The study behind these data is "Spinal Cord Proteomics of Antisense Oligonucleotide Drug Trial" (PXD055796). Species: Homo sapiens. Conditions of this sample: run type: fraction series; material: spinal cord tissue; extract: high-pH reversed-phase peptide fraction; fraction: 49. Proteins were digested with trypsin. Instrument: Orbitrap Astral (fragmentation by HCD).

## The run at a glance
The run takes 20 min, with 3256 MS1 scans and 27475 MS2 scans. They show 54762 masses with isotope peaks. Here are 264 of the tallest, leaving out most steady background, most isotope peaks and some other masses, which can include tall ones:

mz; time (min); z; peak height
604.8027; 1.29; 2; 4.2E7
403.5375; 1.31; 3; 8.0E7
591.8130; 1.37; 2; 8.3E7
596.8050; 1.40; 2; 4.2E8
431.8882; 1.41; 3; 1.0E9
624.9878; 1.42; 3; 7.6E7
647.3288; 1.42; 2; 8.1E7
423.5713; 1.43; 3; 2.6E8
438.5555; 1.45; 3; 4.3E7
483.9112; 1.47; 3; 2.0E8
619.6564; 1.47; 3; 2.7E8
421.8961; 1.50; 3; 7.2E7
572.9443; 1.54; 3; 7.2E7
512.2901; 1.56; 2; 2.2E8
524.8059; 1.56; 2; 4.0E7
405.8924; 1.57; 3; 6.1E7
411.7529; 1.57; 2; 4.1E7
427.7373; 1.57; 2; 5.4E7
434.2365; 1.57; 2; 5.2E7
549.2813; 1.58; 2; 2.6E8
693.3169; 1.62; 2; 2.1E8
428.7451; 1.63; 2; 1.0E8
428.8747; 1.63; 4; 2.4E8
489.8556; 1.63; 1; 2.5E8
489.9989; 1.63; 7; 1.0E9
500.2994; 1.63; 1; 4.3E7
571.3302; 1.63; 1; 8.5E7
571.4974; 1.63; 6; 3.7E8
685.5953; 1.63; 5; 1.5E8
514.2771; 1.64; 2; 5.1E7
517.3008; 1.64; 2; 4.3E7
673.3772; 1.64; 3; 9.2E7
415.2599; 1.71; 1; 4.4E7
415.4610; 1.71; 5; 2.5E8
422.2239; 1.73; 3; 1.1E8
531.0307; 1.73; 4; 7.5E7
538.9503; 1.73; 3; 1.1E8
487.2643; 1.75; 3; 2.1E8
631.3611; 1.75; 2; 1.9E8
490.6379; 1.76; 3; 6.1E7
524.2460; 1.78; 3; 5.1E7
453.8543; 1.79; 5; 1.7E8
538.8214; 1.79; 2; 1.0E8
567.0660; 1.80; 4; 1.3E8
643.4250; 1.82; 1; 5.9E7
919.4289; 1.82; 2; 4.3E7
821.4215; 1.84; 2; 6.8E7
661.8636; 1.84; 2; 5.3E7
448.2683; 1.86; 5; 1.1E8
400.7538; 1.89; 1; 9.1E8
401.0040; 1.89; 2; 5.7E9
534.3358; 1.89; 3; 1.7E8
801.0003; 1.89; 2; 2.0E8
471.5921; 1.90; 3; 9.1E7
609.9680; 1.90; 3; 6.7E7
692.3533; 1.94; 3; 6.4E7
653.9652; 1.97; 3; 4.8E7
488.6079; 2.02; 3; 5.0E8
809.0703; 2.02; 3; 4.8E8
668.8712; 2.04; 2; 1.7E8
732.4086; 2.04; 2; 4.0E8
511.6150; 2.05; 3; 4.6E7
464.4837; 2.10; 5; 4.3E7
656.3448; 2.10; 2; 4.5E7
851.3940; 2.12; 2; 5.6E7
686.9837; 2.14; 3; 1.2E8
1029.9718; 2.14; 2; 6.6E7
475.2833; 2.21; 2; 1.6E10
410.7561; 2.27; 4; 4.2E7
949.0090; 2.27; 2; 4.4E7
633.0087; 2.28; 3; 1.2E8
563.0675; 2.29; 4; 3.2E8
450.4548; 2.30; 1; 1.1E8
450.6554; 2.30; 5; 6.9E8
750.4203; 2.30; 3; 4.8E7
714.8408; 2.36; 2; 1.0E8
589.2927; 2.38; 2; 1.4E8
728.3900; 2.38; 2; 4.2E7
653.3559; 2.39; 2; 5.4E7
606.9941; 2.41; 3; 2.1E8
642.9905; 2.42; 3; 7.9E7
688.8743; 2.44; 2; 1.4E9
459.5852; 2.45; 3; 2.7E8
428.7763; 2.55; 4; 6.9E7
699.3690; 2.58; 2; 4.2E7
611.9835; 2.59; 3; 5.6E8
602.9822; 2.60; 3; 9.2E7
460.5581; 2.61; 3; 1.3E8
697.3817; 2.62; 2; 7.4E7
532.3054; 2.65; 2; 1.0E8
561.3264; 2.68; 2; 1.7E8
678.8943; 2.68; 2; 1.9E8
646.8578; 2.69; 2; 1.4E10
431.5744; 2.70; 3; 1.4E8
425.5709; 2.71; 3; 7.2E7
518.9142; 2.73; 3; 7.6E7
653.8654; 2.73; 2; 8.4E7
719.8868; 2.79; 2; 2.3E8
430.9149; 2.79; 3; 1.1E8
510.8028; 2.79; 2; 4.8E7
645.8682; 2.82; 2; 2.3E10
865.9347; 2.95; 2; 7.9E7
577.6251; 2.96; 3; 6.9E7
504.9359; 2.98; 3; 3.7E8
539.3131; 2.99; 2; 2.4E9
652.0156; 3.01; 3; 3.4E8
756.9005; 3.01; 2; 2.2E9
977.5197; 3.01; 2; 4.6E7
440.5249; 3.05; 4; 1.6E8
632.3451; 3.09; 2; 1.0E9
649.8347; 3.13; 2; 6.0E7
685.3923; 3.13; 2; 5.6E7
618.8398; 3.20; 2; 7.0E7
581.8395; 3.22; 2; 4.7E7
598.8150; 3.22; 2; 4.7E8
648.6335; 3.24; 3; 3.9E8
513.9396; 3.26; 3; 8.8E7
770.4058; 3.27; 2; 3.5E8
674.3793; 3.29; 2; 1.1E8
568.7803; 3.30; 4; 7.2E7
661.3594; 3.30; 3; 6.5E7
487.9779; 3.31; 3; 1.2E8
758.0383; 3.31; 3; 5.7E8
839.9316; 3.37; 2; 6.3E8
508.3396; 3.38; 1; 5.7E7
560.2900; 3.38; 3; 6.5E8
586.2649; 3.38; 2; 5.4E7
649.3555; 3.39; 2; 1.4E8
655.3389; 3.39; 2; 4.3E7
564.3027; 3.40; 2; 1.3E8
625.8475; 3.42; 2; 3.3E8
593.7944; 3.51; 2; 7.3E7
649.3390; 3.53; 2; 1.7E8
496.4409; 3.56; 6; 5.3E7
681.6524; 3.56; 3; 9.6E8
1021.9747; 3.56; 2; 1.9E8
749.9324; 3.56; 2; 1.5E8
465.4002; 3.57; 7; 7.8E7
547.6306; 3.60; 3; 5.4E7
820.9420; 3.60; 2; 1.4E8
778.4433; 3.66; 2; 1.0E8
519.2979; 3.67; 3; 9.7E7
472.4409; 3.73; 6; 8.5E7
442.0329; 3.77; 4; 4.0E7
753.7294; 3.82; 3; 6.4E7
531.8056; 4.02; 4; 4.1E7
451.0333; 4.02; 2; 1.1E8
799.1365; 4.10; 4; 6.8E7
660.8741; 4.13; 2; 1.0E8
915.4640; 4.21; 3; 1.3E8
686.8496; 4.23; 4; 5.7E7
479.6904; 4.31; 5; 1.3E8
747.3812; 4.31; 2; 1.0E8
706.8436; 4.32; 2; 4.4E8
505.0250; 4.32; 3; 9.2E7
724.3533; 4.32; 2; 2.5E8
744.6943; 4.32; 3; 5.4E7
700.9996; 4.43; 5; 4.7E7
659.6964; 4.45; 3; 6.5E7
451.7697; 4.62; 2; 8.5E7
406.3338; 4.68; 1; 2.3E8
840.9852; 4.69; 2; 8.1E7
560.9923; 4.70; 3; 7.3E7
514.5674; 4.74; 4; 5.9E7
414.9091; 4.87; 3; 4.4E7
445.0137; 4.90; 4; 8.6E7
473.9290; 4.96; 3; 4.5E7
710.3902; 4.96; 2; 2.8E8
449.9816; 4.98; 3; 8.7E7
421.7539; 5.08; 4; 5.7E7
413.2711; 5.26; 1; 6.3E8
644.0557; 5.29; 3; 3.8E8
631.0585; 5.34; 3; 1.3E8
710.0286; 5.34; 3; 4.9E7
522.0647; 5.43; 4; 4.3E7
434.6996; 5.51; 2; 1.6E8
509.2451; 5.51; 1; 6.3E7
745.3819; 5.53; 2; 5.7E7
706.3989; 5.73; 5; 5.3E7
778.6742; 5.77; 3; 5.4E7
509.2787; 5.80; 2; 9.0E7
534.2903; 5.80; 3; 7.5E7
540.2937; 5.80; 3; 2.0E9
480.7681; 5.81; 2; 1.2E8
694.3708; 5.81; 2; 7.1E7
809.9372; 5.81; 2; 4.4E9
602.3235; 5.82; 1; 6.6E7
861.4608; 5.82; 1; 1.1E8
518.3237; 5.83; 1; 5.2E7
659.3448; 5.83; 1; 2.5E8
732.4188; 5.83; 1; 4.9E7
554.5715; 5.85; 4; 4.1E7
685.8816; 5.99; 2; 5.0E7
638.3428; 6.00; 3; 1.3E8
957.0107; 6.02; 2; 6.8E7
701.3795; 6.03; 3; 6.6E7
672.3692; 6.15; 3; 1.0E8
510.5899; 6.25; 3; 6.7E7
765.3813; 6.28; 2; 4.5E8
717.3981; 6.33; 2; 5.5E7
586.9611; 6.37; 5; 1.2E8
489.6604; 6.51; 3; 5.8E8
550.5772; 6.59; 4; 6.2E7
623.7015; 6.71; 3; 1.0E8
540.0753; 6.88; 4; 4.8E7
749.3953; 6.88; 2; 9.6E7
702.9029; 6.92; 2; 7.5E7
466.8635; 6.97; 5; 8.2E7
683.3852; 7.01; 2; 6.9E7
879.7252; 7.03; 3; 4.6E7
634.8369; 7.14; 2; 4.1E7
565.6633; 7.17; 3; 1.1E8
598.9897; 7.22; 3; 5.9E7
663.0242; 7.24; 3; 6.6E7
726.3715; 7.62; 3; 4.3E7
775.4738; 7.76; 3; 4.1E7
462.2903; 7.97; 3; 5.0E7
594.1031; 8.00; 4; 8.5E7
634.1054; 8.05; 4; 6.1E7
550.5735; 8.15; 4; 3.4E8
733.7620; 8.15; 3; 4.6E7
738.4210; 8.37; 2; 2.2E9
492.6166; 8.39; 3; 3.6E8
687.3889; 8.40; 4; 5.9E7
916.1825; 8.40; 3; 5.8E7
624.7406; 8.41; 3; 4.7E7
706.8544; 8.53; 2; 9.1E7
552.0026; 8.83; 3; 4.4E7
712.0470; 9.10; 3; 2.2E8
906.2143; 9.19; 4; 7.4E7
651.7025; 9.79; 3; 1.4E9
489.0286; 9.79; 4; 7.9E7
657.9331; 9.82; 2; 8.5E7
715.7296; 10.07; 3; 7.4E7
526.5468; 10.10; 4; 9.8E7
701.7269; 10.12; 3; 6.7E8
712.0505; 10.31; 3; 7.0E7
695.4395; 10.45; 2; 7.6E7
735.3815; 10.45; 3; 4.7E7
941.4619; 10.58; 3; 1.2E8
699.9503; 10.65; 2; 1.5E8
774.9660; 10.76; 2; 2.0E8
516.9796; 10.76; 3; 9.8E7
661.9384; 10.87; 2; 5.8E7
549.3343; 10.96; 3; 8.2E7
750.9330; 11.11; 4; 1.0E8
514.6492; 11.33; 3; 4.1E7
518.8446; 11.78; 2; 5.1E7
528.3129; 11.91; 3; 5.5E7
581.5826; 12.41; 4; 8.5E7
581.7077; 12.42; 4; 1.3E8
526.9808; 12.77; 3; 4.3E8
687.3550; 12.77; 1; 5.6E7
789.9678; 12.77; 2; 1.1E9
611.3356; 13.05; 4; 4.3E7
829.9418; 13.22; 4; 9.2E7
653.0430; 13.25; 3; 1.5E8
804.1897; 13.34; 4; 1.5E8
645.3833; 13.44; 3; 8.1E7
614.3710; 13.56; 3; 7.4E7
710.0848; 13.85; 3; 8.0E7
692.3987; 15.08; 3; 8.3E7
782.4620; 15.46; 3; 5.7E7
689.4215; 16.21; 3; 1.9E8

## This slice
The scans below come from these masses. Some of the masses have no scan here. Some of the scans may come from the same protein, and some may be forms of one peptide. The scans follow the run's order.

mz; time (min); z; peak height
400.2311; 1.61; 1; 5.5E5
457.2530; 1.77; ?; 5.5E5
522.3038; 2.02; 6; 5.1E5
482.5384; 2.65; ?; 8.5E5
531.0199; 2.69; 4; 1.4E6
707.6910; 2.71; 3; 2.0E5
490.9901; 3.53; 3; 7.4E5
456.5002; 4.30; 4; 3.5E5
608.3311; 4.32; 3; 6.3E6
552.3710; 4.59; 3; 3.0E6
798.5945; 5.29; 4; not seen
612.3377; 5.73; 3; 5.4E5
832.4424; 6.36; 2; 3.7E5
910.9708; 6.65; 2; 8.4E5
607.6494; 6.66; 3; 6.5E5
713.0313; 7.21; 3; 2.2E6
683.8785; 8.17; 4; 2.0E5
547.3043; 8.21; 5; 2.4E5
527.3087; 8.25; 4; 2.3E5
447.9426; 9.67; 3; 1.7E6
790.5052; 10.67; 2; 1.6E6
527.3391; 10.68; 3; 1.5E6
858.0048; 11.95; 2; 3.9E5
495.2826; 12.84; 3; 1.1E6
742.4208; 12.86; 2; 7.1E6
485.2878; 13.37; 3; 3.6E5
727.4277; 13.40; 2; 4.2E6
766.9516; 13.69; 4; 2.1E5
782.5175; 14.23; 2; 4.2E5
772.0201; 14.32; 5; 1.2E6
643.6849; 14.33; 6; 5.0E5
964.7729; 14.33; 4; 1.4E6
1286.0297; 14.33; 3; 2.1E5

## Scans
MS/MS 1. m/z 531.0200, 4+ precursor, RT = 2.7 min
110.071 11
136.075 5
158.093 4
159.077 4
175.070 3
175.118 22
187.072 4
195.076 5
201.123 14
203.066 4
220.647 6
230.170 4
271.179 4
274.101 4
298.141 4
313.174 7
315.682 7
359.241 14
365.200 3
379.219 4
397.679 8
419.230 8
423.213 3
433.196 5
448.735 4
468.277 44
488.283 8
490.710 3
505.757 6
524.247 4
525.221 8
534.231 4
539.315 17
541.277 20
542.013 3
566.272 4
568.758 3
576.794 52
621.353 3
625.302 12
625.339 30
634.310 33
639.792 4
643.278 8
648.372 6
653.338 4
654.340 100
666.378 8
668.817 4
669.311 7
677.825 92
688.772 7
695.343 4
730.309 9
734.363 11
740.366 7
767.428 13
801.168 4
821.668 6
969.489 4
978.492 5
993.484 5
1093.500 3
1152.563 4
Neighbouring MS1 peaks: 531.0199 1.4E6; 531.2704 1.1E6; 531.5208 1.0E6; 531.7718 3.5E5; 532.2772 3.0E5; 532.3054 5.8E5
Annotated peaks:
- imm H, 110.071
- imm Y, 136.075
- y1-NH3, 158.093
- int. AD-CO, 159.077
- int. SD-CO, 175.070
- y1, 175.118
- int. AD, 187.072
- int. LS, 201.123
- int. SD, 203.066
- y2-NH3, 271.179
- int. SDA, 274.101
- y5++, 313.174
- y3, 359.241
- y11+++, 423.213
- y7++, 448.735
- b1, 468.277
- y4, 488.283
- y8++, 505.757
- b2, 539.315
- y9++, 541.277
- y10++, 576.794
- y11-H2O++, 625.302
- y5, 625.339
- y11++, 634.310
- b3, 654.340
- y12-H2O++, 668.817
- y12-NH3++, 669.311
- y12++, 677.825
- y13++, 734.363
- y6, 740.366
- b4, 767.428
- b6, 969.489
- y8-NH3, 993.484
Top candidate: (+304.21)-YADLSDAANRN(+0.98)HEALR (prob. 0.95)

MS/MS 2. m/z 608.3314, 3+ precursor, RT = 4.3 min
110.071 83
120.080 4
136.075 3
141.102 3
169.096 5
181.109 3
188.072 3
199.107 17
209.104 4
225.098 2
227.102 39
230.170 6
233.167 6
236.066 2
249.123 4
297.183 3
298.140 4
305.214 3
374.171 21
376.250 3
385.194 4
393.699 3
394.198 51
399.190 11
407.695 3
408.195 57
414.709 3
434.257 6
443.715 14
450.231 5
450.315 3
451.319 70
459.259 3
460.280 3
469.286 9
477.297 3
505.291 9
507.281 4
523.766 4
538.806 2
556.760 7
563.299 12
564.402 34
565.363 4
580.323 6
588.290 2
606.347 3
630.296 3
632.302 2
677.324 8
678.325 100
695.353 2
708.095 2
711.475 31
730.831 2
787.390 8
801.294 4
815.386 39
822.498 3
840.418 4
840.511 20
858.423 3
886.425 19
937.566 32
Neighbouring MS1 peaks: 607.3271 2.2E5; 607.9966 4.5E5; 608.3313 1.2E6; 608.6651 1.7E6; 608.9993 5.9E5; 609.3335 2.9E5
Annotated peaks:
- imm H, 110.071
- imm F, 120.080
- int. AP-CO, 141.102
- int. AP, 169.096
- int. HA-CO, 181.109
- int. PE-CO, 199.107
- int. HA, 209.104
- int. PE, 227.102
- int. APE, 298.140
- intact tag, 305.214
- int. PEF, 374.171
- b4-H2O++, 399.190
- b4++, 408.195
- b1, 434.257
- b5++, 443.715
- y1, 451.319
- y5-H2O++, 460.280
- y5++, 469.286
- b7++, 556.760
- b2, 563.299
- y2, 564.402
- b8++, 630.296
- b3, 678.325
- y3, 711.475
- a4, 787.390
- b4, 815.386
- y4-H2O, 822.498
- y4, 840.511
- a5, 858.423
- b5, 886.425
- y5, 937.566
Top candidate: (+304.21)-EEDHAPEFIK(+304.21) (prob. 0.99)

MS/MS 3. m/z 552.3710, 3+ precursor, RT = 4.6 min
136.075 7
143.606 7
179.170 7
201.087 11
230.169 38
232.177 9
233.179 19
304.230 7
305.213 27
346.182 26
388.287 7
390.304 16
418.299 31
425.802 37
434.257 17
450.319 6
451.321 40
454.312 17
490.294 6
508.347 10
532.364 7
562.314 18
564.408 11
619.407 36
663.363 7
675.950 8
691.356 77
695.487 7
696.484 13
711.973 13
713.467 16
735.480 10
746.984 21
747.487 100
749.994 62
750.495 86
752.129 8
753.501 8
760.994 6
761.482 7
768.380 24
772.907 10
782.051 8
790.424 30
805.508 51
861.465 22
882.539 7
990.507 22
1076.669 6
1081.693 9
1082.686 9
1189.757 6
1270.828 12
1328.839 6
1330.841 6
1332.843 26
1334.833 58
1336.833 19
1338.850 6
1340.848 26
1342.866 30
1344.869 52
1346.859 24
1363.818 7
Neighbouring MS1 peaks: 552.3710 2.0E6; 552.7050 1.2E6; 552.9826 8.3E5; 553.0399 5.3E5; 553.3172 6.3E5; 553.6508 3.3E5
Annotated peaks:
- intact tag, 305.213
- a1, 390.304
- b1, 418.299
- b2++, 425.802
- y1, 451.321
- b3++, 454.312
- y2, 564.408
- y6++, 619.407
- y5, 805.508
Top candidate: (+304.21)-LK(+304.21)GPSLK(+304.21) (prob. 0.95)

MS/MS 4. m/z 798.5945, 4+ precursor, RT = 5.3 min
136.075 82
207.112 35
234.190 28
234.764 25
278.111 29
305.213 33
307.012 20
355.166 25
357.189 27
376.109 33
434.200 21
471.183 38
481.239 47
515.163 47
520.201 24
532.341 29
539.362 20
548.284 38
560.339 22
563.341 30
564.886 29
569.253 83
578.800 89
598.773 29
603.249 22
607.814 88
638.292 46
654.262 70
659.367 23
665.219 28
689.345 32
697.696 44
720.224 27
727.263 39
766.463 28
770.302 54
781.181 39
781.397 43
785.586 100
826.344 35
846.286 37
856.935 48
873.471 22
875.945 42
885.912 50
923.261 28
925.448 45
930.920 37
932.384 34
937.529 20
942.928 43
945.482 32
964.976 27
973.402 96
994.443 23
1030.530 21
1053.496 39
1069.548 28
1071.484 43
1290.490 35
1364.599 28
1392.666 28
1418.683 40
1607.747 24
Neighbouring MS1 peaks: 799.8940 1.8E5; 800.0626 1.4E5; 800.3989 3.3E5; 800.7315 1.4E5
Annotated peaks:
- imm Y, 136.075
- intact tag, 305.213
- y4, 434.200
- b10++, 607.814
- y6, 638.292
- y12++, 654.262
- b11++, 689.345
- b4, 766.463
- b14++, 885.912
- b7, 937.529
- b15++, 942.928
- y9, 973.402
- y12-NH3, 1290.490
- b13, 1607.747
Top candidate: (+304.21)-R(+14.02)GAYGGGYGGYDDYNGYNDGYGFGSDR (prob. 0.35)

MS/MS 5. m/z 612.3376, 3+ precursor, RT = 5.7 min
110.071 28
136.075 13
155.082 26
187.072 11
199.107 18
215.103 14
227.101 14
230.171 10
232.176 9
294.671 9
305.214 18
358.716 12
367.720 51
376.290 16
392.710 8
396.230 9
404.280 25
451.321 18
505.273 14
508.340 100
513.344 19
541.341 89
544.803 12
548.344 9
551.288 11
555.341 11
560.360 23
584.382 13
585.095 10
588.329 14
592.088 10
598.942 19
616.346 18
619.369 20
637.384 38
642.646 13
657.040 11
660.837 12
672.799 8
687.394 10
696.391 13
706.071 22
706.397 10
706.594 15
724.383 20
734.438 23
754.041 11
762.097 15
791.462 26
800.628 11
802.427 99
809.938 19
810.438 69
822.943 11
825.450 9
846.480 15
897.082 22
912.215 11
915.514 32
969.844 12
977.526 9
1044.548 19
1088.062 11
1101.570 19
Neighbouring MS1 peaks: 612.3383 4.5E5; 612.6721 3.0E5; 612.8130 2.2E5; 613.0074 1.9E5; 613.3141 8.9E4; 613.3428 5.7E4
Annotated peaks:
- intact tag, 305.214
- y4-H2O++, 358.716
- y4++, 367.720
- y5++, 396.230
- y1, 451.321
- y2, 508.340
- b3, 588.329
- y3-H2O, 619.369
- y3, 637.384
- b4, 687.394
- y4, 734.438
- y5, 791.462
- b5, 802.427
- b6, 915.514
- b7, 1044.548
- b8, 1101.570
Top candidate: (+304.21)-GPEVDIEGPEGK(+304.21) (prob. 0.99)

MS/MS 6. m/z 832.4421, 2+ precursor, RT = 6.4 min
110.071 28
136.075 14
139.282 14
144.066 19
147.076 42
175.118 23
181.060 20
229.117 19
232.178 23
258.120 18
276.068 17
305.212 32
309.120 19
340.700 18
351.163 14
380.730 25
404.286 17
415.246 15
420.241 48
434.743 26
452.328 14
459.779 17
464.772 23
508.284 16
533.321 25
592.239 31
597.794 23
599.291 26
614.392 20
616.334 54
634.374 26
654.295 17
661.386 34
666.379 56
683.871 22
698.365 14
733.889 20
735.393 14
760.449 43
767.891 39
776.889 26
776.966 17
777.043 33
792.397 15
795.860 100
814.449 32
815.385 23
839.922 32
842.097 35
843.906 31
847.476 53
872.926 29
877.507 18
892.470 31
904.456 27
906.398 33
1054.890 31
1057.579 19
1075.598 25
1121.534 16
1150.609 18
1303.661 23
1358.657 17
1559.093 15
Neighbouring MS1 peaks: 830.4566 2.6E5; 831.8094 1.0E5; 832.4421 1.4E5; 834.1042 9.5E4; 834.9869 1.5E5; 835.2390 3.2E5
Annotated peaks:
- y1, 147.076
- y2-NH3, 229.117
- intact tag, 305.212
- b1, 420.241
- b2, 533.321
- b3, 661.386
- b4, 760.449
- b5, 847.476
- b7-H2O, 1057.579
- b7, 1075.598
Top candidate: (+304.21)-DLQVSVESQQVQ (prob. 0.99)

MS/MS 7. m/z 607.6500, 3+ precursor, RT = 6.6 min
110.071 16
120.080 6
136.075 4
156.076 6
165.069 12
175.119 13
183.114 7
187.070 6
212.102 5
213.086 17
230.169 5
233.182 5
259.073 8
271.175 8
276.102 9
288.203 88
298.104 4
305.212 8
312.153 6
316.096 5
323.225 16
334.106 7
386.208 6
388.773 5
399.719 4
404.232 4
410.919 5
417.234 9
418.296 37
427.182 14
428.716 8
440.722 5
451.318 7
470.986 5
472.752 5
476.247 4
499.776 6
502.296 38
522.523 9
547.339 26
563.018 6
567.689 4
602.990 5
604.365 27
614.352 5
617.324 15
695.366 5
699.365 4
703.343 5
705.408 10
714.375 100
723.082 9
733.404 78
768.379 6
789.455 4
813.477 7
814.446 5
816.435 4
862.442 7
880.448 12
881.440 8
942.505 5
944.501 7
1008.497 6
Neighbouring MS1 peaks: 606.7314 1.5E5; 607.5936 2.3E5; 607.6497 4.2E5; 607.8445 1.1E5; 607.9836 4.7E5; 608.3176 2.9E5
Annotated peaks:
- y1, 175.119
- int. EG, 187.070
- int. PD, 213.086
- y2-NH3, 271.175
- int. M(+15.99)Q, 276.102
- y2, 288.203
- intact tag, 305.212
- int. VPD, 312.153
- int. GEM(+15.99)-H2O, 316.096
- int. GEM(+15.99), 334.106
- y3-NH3, 386.208
- b1, 418.296
- int. PDVD, 427.182
- y4, 502.296
- b2, 547.339
- b3, 604.365
- y5, 617.324
- a4, 705.408
- y6, 714.375
- b4, 733.404
- b5-CH4SO, 816.435
- b5, 880.448
- b6-CH4SO, 944.501
- b6, 1008.497
Top candidate: (+304.21)-IEGEM(+15.99)QVPDVDIR (prob. 0.99)

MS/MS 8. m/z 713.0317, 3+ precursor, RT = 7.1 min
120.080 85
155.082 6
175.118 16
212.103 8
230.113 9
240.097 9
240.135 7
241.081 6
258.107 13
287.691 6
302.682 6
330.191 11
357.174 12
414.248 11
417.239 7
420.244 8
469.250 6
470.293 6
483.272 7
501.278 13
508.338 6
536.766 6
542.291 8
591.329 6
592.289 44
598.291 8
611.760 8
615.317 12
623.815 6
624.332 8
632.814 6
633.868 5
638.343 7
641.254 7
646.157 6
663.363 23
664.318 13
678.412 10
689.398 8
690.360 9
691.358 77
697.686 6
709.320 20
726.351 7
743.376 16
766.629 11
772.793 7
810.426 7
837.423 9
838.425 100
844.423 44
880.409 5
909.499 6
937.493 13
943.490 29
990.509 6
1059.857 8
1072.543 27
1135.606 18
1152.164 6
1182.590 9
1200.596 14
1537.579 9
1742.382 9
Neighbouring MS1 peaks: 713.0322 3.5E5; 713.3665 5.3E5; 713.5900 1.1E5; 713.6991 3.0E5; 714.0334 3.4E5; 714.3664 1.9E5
Annotated peaks:
- imm F, 120.080
- y1, 175.118
- int. TQ-H2O, 212.103
- int. TQ, 230.113
- int. QE-H2O, 240.097
- int. PAA, 240.135
- int. QE, 258.107
- int. VQE, 357.174
- y4, 414.248
- b1, 420.244
- y5-H2O, 483.272
- y5, 501.278
- y10++, 536.766
- b3, 592.289
- y6-NH3, 598.291
- y6, 615.317
- a4, 663.363
- b4, 691.358
- y7-NH3, 726.351
- y7, 743.376
- a5, 810.426
- b5, 838.425
- y8, 844.423
- a6, 909.499
- b6, 937.493
- y9, 943.490
- y10, 1072.543
- y11-H2O, 1182.590
- y11, 1200.596
Top candidate: (+304.21)-DDGVFVQEVTQNSPAAR (prob. 0.99)

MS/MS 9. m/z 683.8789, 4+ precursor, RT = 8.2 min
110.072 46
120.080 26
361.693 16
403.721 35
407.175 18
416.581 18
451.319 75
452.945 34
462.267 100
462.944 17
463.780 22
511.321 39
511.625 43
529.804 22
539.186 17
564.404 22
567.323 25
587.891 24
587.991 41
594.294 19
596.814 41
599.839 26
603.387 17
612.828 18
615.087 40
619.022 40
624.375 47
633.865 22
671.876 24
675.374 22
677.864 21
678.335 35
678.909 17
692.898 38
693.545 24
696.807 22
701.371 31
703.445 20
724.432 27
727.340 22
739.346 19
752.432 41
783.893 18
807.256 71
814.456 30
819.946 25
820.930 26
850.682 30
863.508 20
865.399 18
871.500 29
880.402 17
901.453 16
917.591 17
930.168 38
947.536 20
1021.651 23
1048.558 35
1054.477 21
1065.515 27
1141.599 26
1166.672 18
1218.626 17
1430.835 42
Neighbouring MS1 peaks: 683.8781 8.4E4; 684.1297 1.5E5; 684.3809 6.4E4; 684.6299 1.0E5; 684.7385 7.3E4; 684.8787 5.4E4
Annotated peaks:
- imm H, 110.072
- imm F, 120.080
- int. FVC(+57.02), 407.175
- b5+++, 416.581
- y1, 451.319
- b6+++, 462.267
- b3++, 511.321
- y2, 564.404
- b5++, 624.375
- b6++, 692.898
- y3, 724.432
- y4, 871.500
- b3, 1021.651
- b13++, 1141.599
Top candidate: (+304.21)-K(+304.21)FHPEHFVC(+57.02)AFC(+57.02)LK(+304.21) (prob. 0.99)

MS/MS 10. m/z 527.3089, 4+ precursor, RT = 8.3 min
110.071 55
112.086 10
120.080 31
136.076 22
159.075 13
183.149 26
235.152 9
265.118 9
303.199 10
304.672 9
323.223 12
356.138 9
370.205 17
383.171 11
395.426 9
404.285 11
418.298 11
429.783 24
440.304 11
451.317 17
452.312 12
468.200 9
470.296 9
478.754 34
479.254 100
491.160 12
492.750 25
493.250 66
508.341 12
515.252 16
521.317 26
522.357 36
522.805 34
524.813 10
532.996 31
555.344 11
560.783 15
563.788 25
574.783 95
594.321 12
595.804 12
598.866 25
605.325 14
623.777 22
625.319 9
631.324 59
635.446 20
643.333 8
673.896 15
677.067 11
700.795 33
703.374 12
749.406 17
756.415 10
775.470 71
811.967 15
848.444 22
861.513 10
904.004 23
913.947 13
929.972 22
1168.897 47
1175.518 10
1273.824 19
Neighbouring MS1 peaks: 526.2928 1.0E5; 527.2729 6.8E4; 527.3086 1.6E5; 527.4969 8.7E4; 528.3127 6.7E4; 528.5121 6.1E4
Annotated peaks:
- imm H, 110.071
- imm F, 120.080
- imm Y, 136.076
- b1, 404.285
- y1, 451.317
- b5++, 493.250
- y2, 522.357
- precursor-H2O++++, 522.805
- b6++, 574.783
- b7++, 631.324
- y3, 635.446
- b4, 848.444
Top candidate: (+304.21)-VHC(+57.02)FHYLIPLAK(+304.21) (prob. 0.99)

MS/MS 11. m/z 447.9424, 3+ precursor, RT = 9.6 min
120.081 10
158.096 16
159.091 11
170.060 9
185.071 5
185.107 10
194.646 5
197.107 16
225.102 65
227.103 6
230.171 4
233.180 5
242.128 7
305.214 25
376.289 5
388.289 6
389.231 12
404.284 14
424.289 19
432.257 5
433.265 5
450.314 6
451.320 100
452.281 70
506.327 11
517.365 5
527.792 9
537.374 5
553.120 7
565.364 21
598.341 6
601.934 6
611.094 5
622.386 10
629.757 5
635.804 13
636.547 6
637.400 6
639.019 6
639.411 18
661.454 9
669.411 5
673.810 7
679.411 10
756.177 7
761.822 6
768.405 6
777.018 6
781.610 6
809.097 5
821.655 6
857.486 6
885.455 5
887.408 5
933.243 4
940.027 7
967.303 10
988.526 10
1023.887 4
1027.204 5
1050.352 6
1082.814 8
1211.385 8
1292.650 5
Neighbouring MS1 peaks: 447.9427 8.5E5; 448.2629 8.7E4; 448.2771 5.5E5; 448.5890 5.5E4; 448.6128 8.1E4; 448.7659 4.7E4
Annotated peaks: none
Top candidate: no peptide assigned

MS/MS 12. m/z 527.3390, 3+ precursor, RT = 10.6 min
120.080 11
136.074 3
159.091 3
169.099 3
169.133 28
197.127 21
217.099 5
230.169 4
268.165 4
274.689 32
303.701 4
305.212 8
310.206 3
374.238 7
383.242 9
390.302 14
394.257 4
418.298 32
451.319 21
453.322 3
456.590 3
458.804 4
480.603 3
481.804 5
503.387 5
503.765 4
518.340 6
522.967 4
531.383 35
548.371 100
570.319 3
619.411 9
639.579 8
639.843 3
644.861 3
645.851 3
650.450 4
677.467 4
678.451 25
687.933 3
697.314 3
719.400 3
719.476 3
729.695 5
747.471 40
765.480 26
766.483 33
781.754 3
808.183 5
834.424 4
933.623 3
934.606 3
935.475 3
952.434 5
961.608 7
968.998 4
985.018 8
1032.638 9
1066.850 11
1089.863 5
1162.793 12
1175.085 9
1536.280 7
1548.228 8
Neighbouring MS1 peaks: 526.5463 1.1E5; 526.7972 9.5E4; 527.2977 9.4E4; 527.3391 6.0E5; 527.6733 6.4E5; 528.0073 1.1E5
Annotated peaks:
- imm F, 120.080
- int. AP, 169.099
- int. PV-CO, 169.133
- int. PV, 197.127
- int. PVA, 268.165
- y2++, 274.689
- intact tag, 305.212
- y3++, 310.206
- a1, 390.302
- b1, 418.298
- y1, 451.319
- a2, 503.387
- b2, 531.383
- y2, 548.371
- y3, 619.411
- a3, 650.450
- b3, 678.451
- b4-H2O, 747.471
- b4, 765.480
- b6, 961.608
- b7, 1032.638
Top candidate: (+304.21)-IIFSPVAPK(+304.21) (prob. 0.99)

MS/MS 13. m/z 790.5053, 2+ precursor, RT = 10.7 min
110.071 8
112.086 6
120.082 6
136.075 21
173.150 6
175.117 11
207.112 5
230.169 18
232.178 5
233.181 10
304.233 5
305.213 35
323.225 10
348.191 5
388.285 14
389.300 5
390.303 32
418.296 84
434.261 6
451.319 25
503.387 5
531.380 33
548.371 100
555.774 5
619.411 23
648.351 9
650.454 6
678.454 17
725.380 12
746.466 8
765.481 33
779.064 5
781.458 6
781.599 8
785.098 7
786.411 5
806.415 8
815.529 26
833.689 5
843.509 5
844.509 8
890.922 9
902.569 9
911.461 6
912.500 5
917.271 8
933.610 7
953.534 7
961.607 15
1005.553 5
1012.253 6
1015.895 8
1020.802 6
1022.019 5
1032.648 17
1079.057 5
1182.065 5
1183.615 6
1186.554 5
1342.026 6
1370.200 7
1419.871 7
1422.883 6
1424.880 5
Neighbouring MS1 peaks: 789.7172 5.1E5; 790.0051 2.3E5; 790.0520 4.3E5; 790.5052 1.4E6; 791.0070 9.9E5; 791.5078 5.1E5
The same neutral mass as scan 12, in a different charge state and at about the same time. Shared peaks include scan 12's b2, b3, b4, b6, b7, y1, y2 and y3.
Annotated peaks:
- imm F, 120.082
- intact tag, 305.213
- int. IFS, 348.191
- a1, 390.303
- b1, 418.296
- y1, 451.319
- a2, 503.387
- b2, 531.380
- y2, 548.371
- y3, 619.411
- a3, 650.454
- b3, 678.454
- b4, 765.481
- y5, 815.529
- b5-H2O, 844.509
- y6, 902.569
- a6, 933.610
- b6, 961.607
- b7, 1032.648
Top candidate: (+304.21)-IIFSPVAPK(+304.21) (prob. 0.99)

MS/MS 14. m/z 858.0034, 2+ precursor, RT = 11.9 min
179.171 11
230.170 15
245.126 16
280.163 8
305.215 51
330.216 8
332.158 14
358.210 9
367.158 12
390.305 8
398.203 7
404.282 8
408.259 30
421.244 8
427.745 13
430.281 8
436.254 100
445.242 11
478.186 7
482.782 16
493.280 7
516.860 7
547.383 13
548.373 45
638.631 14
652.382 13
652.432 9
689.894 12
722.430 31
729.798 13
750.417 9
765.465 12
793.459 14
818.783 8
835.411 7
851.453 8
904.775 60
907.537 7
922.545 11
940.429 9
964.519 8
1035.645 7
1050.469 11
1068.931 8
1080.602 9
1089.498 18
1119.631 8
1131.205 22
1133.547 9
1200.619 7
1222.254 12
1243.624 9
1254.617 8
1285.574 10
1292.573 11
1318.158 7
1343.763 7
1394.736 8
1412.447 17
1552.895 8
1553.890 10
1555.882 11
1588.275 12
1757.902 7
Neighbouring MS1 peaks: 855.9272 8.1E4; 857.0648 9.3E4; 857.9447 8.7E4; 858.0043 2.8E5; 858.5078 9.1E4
Annotated peaks:
- intact tag, 305.215
- int. PFL, 358.210
- a1, 408.259
- b1, 436.254
- int. PFLS, 445.242
- y2, 548.373
- a3, 652.382
- y4, 722.430
- a4, 765.465
- b4, 793.459
- y6, 922.545
- y7, 1035.645
- b7, 1080.602
Top candidate: (+304.21)-MPFLSISSPK(+304.21) (prob. 0.99)

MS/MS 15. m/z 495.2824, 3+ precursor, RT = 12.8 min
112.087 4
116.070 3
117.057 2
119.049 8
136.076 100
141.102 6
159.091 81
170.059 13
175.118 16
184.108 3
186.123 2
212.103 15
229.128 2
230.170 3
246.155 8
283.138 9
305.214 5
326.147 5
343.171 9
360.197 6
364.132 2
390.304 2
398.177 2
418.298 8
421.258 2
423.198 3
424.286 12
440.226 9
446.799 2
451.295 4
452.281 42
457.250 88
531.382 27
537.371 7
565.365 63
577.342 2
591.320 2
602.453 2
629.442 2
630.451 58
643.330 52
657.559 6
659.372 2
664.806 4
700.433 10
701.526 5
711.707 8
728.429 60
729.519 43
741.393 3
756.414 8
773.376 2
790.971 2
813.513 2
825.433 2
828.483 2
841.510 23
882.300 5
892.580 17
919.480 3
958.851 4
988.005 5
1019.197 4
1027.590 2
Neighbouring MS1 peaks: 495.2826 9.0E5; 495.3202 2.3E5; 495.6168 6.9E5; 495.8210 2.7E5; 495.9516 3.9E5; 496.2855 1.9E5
Annotated peaks:
- imm R-NH3, 112.087
- imm Y, 136.076
- imm W, 159.091
- y1, 175.118
- int. PN-CO, 184.108
- int. PN, 212.103
- y4++, 229.128
- y2, 246.155
- int. PNA, 283.138
- intact tag, 305.214
- y3-NH3, 343.171
- y3, 360.197
- a1, 424.286
- y4-NH3, 440.226
- b1, 452.281
- y4, 457.250
- a2, 537.371
- b2, 565.365
- y5, 643.330
- a3, 700.433
- b3, 728.429
- y6, 756.414
- a4, 813.513
- b4, 841.510
- y7, 919.480
- b5, 1027.590
Top candidate: (+304.21)-FLYIWPNAR (prob. 0.99)

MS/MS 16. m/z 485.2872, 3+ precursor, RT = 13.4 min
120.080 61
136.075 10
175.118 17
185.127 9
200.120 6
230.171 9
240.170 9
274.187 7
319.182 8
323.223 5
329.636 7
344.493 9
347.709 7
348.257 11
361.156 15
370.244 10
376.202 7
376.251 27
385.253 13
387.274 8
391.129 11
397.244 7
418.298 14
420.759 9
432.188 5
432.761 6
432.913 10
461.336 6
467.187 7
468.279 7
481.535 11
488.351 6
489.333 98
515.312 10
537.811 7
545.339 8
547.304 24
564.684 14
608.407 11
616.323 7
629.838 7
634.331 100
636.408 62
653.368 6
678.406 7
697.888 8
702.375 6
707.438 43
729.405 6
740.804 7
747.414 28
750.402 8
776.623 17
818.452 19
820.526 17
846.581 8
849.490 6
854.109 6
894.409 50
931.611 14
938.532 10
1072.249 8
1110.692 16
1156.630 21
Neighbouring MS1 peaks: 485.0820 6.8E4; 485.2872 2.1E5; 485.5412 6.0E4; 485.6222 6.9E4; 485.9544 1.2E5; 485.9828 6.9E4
Annotated peaks:
- imm F, 120.080
- y1, 175.118
- int. AI, 185.127
- y2, 274.187
- a1, 348.257
- int. ISC(+57.02), 361.156
- y3-NH3, 370.244
- b1, 376.251
- y3, 387.274
- int. AISC(+57.02), 432.188
- a2, 461.336
- b2, 489.333
- y4, 547.304
- a3, 608.407
- y5-H2O, 616.323
- y5, 634.331
- b3, 636.408
- b4, 707.438
- y6-H2O, 729.405
- y6, 747.414
- y7, 818.452
- b5, 820.526
Top candidate: (+304.21)-ALFAISC(+57.02)LVR (prob. 0.99)

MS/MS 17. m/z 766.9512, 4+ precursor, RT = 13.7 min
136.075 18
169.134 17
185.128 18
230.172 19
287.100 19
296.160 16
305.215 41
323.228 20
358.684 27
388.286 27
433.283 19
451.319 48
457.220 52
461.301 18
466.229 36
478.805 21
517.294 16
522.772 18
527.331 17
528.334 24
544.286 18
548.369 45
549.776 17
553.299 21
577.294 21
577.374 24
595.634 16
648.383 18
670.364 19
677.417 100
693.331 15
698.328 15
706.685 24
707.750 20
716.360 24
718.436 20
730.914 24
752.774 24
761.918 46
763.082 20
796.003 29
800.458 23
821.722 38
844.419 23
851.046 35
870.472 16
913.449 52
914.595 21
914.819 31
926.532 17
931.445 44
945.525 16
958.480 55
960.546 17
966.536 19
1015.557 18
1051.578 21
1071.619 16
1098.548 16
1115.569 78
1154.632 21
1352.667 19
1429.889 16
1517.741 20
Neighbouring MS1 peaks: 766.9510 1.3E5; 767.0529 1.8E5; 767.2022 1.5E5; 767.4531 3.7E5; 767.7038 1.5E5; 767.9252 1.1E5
Annotated peaks:
- imm Y, 136.075
- intact tag, 305.215
- y1, 451.319
- b2, 553.299
- y3, 677.417
- b3, 716.360
- y9++, 796.003
- b4, 844.419
- b5-H2O, 913.449
- b5, 931.445
- b7-CH4SO, 1051.578
- b7-NH3, 1098.548
- b7, 1115.569
Top candidate: (+304.21)-M(+15.99)TYQSIAIVFGPTLLK(+304.21)PEK(+304.21) (prob. 0.90)

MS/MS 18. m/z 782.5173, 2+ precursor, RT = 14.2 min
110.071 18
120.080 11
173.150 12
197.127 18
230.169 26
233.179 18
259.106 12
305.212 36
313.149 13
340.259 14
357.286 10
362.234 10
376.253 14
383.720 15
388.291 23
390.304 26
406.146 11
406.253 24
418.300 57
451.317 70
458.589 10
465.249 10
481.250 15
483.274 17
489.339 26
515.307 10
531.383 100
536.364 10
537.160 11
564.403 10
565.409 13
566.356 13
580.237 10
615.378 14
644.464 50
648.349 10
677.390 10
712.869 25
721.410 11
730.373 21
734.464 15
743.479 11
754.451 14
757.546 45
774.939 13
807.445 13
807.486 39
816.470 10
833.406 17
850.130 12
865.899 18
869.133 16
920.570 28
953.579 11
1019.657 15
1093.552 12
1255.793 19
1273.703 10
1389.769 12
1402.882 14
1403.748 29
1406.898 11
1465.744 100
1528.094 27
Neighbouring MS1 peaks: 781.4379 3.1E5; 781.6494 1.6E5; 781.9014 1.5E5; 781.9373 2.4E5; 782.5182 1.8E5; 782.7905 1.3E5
Annotated peaks:
- intact tag, 305.212
- int. LLL, 340.259
- a1, 390.304
- b1, 418.300
- y1, 451.317
- b2, 531.383
- b3, 644.464
- b4, 757.546
- y4, 807.486
- y5, 920.570
Top candidate: (+304.21)-LLLLLQDK(+304.21) (prob. 0.99)

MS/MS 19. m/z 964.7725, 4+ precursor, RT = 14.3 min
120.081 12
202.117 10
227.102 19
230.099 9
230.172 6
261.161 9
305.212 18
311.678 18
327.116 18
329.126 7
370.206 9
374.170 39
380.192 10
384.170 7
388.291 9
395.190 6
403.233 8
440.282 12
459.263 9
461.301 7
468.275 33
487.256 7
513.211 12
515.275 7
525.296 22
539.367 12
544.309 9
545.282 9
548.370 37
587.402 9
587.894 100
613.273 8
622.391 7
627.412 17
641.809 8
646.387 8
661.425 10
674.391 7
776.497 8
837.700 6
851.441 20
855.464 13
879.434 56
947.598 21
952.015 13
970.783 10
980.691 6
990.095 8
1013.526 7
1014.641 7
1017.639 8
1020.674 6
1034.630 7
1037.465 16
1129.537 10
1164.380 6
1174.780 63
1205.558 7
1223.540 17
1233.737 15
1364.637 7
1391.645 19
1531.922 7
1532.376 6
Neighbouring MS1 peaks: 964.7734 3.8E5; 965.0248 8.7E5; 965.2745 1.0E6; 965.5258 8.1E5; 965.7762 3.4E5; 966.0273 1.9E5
Annotated peaks:
- imm F, 120.081
- int. PE, 227.102
- int. FL, 261.161
- intact tag, 305.212
- int. C(+57.02)PA, 329.126
- int. PEF, 374.170
- int. PAPE, 395.190
- a1, 440.282
- b1, 468.275
- int. PEFL, 487.256
- int. PSC(+57.02)PA, 513.211
- b2, 525.296
- y4++, 539.367
- int. PSVFL, 544.309
- y2, 548.370
- y5++, 587.894
- y11+++, 622.391
- int. PPK(+304.21), 627.412
- y6++, 661.425
- a5, 851.441
- b5, 879.434
- y3, 980.691
- y13++, 990.095
- y5, 1174.780
- b8-H2O, 1205.558
- b8, 1223.540
- b10, 1391.645
Top candidate: (+304.21)-YGPPC(+57.02)PSC(+57.02)PAPEFLGGPSVFLFPPK(+304.21)PK(+304.21) (prob. 0.90)

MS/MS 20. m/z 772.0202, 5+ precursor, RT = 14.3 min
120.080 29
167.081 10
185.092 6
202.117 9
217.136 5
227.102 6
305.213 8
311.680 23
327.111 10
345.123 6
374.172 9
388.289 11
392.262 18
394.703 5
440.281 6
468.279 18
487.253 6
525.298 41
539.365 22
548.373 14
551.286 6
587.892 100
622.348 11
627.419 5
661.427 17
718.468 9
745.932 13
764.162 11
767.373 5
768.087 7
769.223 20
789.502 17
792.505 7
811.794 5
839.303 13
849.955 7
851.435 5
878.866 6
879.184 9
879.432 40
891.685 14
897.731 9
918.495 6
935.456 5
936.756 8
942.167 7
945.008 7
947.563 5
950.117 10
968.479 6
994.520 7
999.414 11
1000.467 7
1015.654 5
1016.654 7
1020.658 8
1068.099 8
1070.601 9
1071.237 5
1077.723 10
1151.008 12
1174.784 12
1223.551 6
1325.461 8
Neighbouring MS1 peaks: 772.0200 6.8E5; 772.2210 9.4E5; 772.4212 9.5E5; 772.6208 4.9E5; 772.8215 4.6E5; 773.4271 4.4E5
The same neutral mass as scan 19, in a different charge state and at about the same time. Shared peaks include scan 19's b2, b5, b8, y2, y4++, y5, y5++ and y6++.
Annotated peaks:
- imm F, 120.080
- int. PS-H2O, 167.081
- int. PS, 185.092
- int. PE, 227.102
- intact tag, 305.213
- int. C(+57.02)PS-H2O, 327.111
- int. C(+57.02)PS, 345.123
- int. PEF, 374.172
- y5+++, 392.262
- a1, 440.281
- b1, 468.279
- int. PEFL, 487.253
- b2, 525.298
- y4++, 539.365
- y2, 548.373
- y5++, 587.892
- b3, 622.348
- y6++, 661.427
- a5, 851.435
- b5, 879.432
- y4, 1077.723
- y5, 1174.784
- b8, 1223.551
Top candidate: (+304.21)-YGPPC(+57.02)PSC(+57.02)PAPEFLGGPSVFLFPPK(+304.21)PK(+304.21) (prob. 0.90)

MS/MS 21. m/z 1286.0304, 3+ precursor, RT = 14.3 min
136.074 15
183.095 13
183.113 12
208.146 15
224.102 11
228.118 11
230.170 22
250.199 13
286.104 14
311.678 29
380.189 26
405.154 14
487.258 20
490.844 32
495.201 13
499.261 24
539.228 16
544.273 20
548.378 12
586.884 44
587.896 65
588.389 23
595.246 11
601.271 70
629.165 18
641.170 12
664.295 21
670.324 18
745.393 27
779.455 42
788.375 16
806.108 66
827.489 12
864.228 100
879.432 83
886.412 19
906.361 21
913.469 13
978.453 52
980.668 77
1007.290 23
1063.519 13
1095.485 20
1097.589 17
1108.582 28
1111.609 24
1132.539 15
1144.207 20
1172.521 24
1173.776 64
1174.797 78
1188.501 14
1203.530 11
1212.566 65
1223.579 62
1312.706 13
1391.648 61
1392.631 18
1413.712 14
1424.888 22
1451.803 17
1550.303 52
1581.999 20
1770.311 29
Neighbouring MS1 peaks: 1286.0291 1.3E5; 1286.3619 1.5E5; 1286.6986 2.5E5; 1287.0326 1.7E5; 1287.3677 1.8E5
The same neutral mass as scan 20, at another charge and at about the same time. Recurring here: that scan's b5, y2, y5 and y5++.
Annotated peaks:
- imm Y, 136.074
- int. PEFL, 487.258
- y3++, 490.844
- int. PPC(+57.02)PS, 539.228
- y2, 548.378
- y5++, 587.896
- b5, 879.432
- y3, 980.668
- b7, 1063.519
- y5, 1174.797
- b10, 1391.648
- y8, 1581.999
Top candidate: (+304.21)-YGPPC(+57.02)PSC(+57.02)PAPEFLGGPSVFLFPPK(+304.21)PK(+304.21) (prob. 0.90)

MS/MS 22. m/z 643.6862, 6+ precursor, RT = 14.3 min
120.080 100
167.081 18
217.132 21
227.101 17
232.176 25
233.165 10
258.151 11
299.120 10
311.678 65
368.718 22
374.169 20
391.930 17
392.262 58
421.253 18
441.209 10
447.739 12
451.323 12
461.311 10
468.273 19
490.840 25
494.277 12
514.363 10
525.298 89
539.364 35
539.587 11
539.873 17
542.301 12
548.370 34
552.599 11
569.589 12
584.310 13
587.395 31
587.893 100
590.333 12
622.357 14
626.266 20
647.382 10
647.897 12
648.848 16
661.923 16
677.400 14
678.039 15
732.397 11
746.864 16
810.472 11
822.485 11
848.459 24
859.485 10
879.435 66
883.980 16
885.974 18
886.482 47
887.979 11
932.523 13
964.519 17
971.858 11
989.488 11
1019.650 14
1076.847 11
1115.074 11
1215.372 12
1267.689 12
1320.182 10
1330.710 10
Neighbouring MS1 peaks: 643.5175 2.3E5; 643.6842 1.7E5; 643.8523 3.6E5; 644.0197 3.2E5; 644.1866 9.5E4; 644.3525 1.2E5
Annotated peaks:
- imm F, 120.080
- int. PE, 227.101
- int. PEF, 374.169
- y5+++, 392.262
- y1, 451.323
- b1, 468.273
- y3++, 490.840
- b2, 525.298
- y4++, 539.364
- y2, 548.370
- y5++, 587.893
- b3, 622.357
- y17+++, 822.485
- b5, 879.435
Top candidate: (+304.21)-YGPPC(+57.02)PSC(+57.02)PAPEFLGGPSVFLFPPK(+304.21)PK(+304.21) at M+1 (prob. 0.90)

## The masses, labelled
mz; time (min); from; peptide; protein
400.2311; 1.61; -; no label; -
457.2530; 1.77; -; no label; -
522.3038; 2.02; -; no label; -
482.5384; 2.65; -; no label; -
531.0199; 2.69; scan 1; (+304.21)-YADLSDAANRN(+0.98)HEALR; PRPH
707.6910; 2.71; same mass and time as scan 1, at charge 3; (+304.21)-YADLSDAANRN(+0.98)HEALR; PRPH
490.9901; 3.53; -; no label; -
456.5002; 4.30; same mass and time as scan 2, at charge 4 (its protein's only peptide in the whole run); (+304.21)-EEDHAPEFIK(+304.21); FAM107A (rests on one peptide)
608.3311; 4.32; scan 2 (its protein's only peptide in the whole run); (+304.21)-EEDHAPEFIK(+304.21); FAM107A (rests on one peptide)
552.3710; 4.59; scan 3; (+304.21)-LK(+304.21)GPSLK(+304.21); AHNAK (or a close relative)
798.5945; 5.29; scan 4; (+304.21)-R(+14.02)GAYGGGYGGYDDYNGYNDGYGFGSDR (only a guess); HNRNPH1, if the peptide is right
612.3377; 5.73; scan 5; (+304.21)-GPEVDIEGPEGK(+304.21); AHNAK
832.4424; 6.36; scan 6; (+304.21)-DLQVSVESQQVQ; PRPH
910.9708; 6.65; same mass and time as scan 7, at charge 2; (+304.21)-IEGEM(+15.99)QVPDVDIR; AHNAK
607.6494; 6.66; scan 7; (+304.21)-IEGEM(+15.99)QVPDVDIR; AHNAK
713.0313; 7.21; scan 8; (+304.21)-DDGVFVQEVTQNSPAAR; AHNAK
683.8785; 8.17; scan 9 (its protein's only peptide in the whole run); (+304.21)-K(+304.21)FHPEHFVC(+57.02)AFC(+57.02)LK(+304.21); PXN (rests on one peptide)
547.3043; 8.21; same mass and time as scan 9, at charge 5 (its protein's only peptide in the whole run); (+304.21)-K(+304.21)FHPEHFVC(+57.02)AFC(+57.02)LK(+304.21); PXN (rests on one peptide)
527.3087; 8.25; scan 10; (+304.21)-VHC(+57.02)FHYLIPLAK(+304.21); EXOC4
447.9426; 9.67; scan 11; no label; -
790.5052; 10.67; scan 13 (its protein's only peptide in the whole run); (+304.21)-IIFSPVAPK(+304.21); OGT (rests on one peptide)
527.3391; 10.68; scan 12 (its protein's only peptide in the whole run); (+304.21)-IIFSPVAPK(+304.21); OGT (rests on one peptide)
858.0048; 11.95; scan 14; (+304.21)-MPFLSISSPK(+304.21); AHNAK
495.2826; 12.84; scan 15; (+304.21)-FLYIWPNAR; MCCC2
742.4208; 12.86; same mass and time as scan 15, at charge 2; (+304.21)-FLYIWPNAR; MCCC2
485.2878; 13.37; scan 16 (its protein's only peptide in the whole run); (+304.21)-ALFAISC(+57.02)LVR; HSPBP1 (rests on one peptide)
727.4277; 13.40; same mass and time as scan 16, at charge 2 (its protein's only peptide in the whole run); (+304.21)-ALFAISC(+57.02)LVR; HSPBP1 (rests on one peptide)
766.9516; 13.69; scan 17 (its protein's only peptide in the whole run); (+304.21)-M(+15.99)TYQSIAIVFGPTLLK(+304.21)PEK(+304.21); ARHGAP12 (rests on one peptide)
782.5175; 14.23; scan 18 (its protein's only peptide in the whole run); (+304.21)-LLLLLQDK(+304.21); ODF2 (rests on one peptide)
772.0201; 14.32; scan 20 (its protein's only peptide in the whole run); (+304.21)-YGPPC(+57.02)PSC(+57.02)PAPEFLGGPSVFLFPPK(+304.21)PK(+304.21); IGHG4 (rests on one peptide)
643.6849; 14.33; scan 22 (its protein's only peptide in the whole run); (+304.21)-YGPPC(+57.02)PSC(+57.02)PAPEFLGGPSVFLFPPK(+304.21)PK(+304.21) at M+1; IGHG4 (rests on one peptide)
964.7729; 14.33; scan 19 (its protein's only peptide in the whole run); (+304.21)-YGPPC(+57.02)PSC(+57.02)PAPEFLGGPSVFLFPPK(+304.21)PK(+304.21); IGHG4 (rests on one peptide)
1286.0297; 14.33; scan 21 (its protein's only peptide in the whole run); (+304.21)-YGPPC(+57.02)PSC(+57.02)PAPEFLGGPSVFLFPPK(+304.21)PK(+304.21); IGHG4 (rests on one peptide)

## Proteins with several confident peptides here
- Scans 1 and 6: 2 peptides of Peripherin (PRPH, P41219). These scans cover residues 238-249 and 291-306 of its 470 residues.
- Scans 3, 5, 7, 8 and 14: 5 peptides of Neuroblast differentiation-associated protein AHNAK (AHNAK, Q09666). These scans cover residues 29-45, 1092-1104, 3405-3414, 4490-4501 and 5306-5312 of its 5890 residues. 1 of the peptides could also come from a close relative.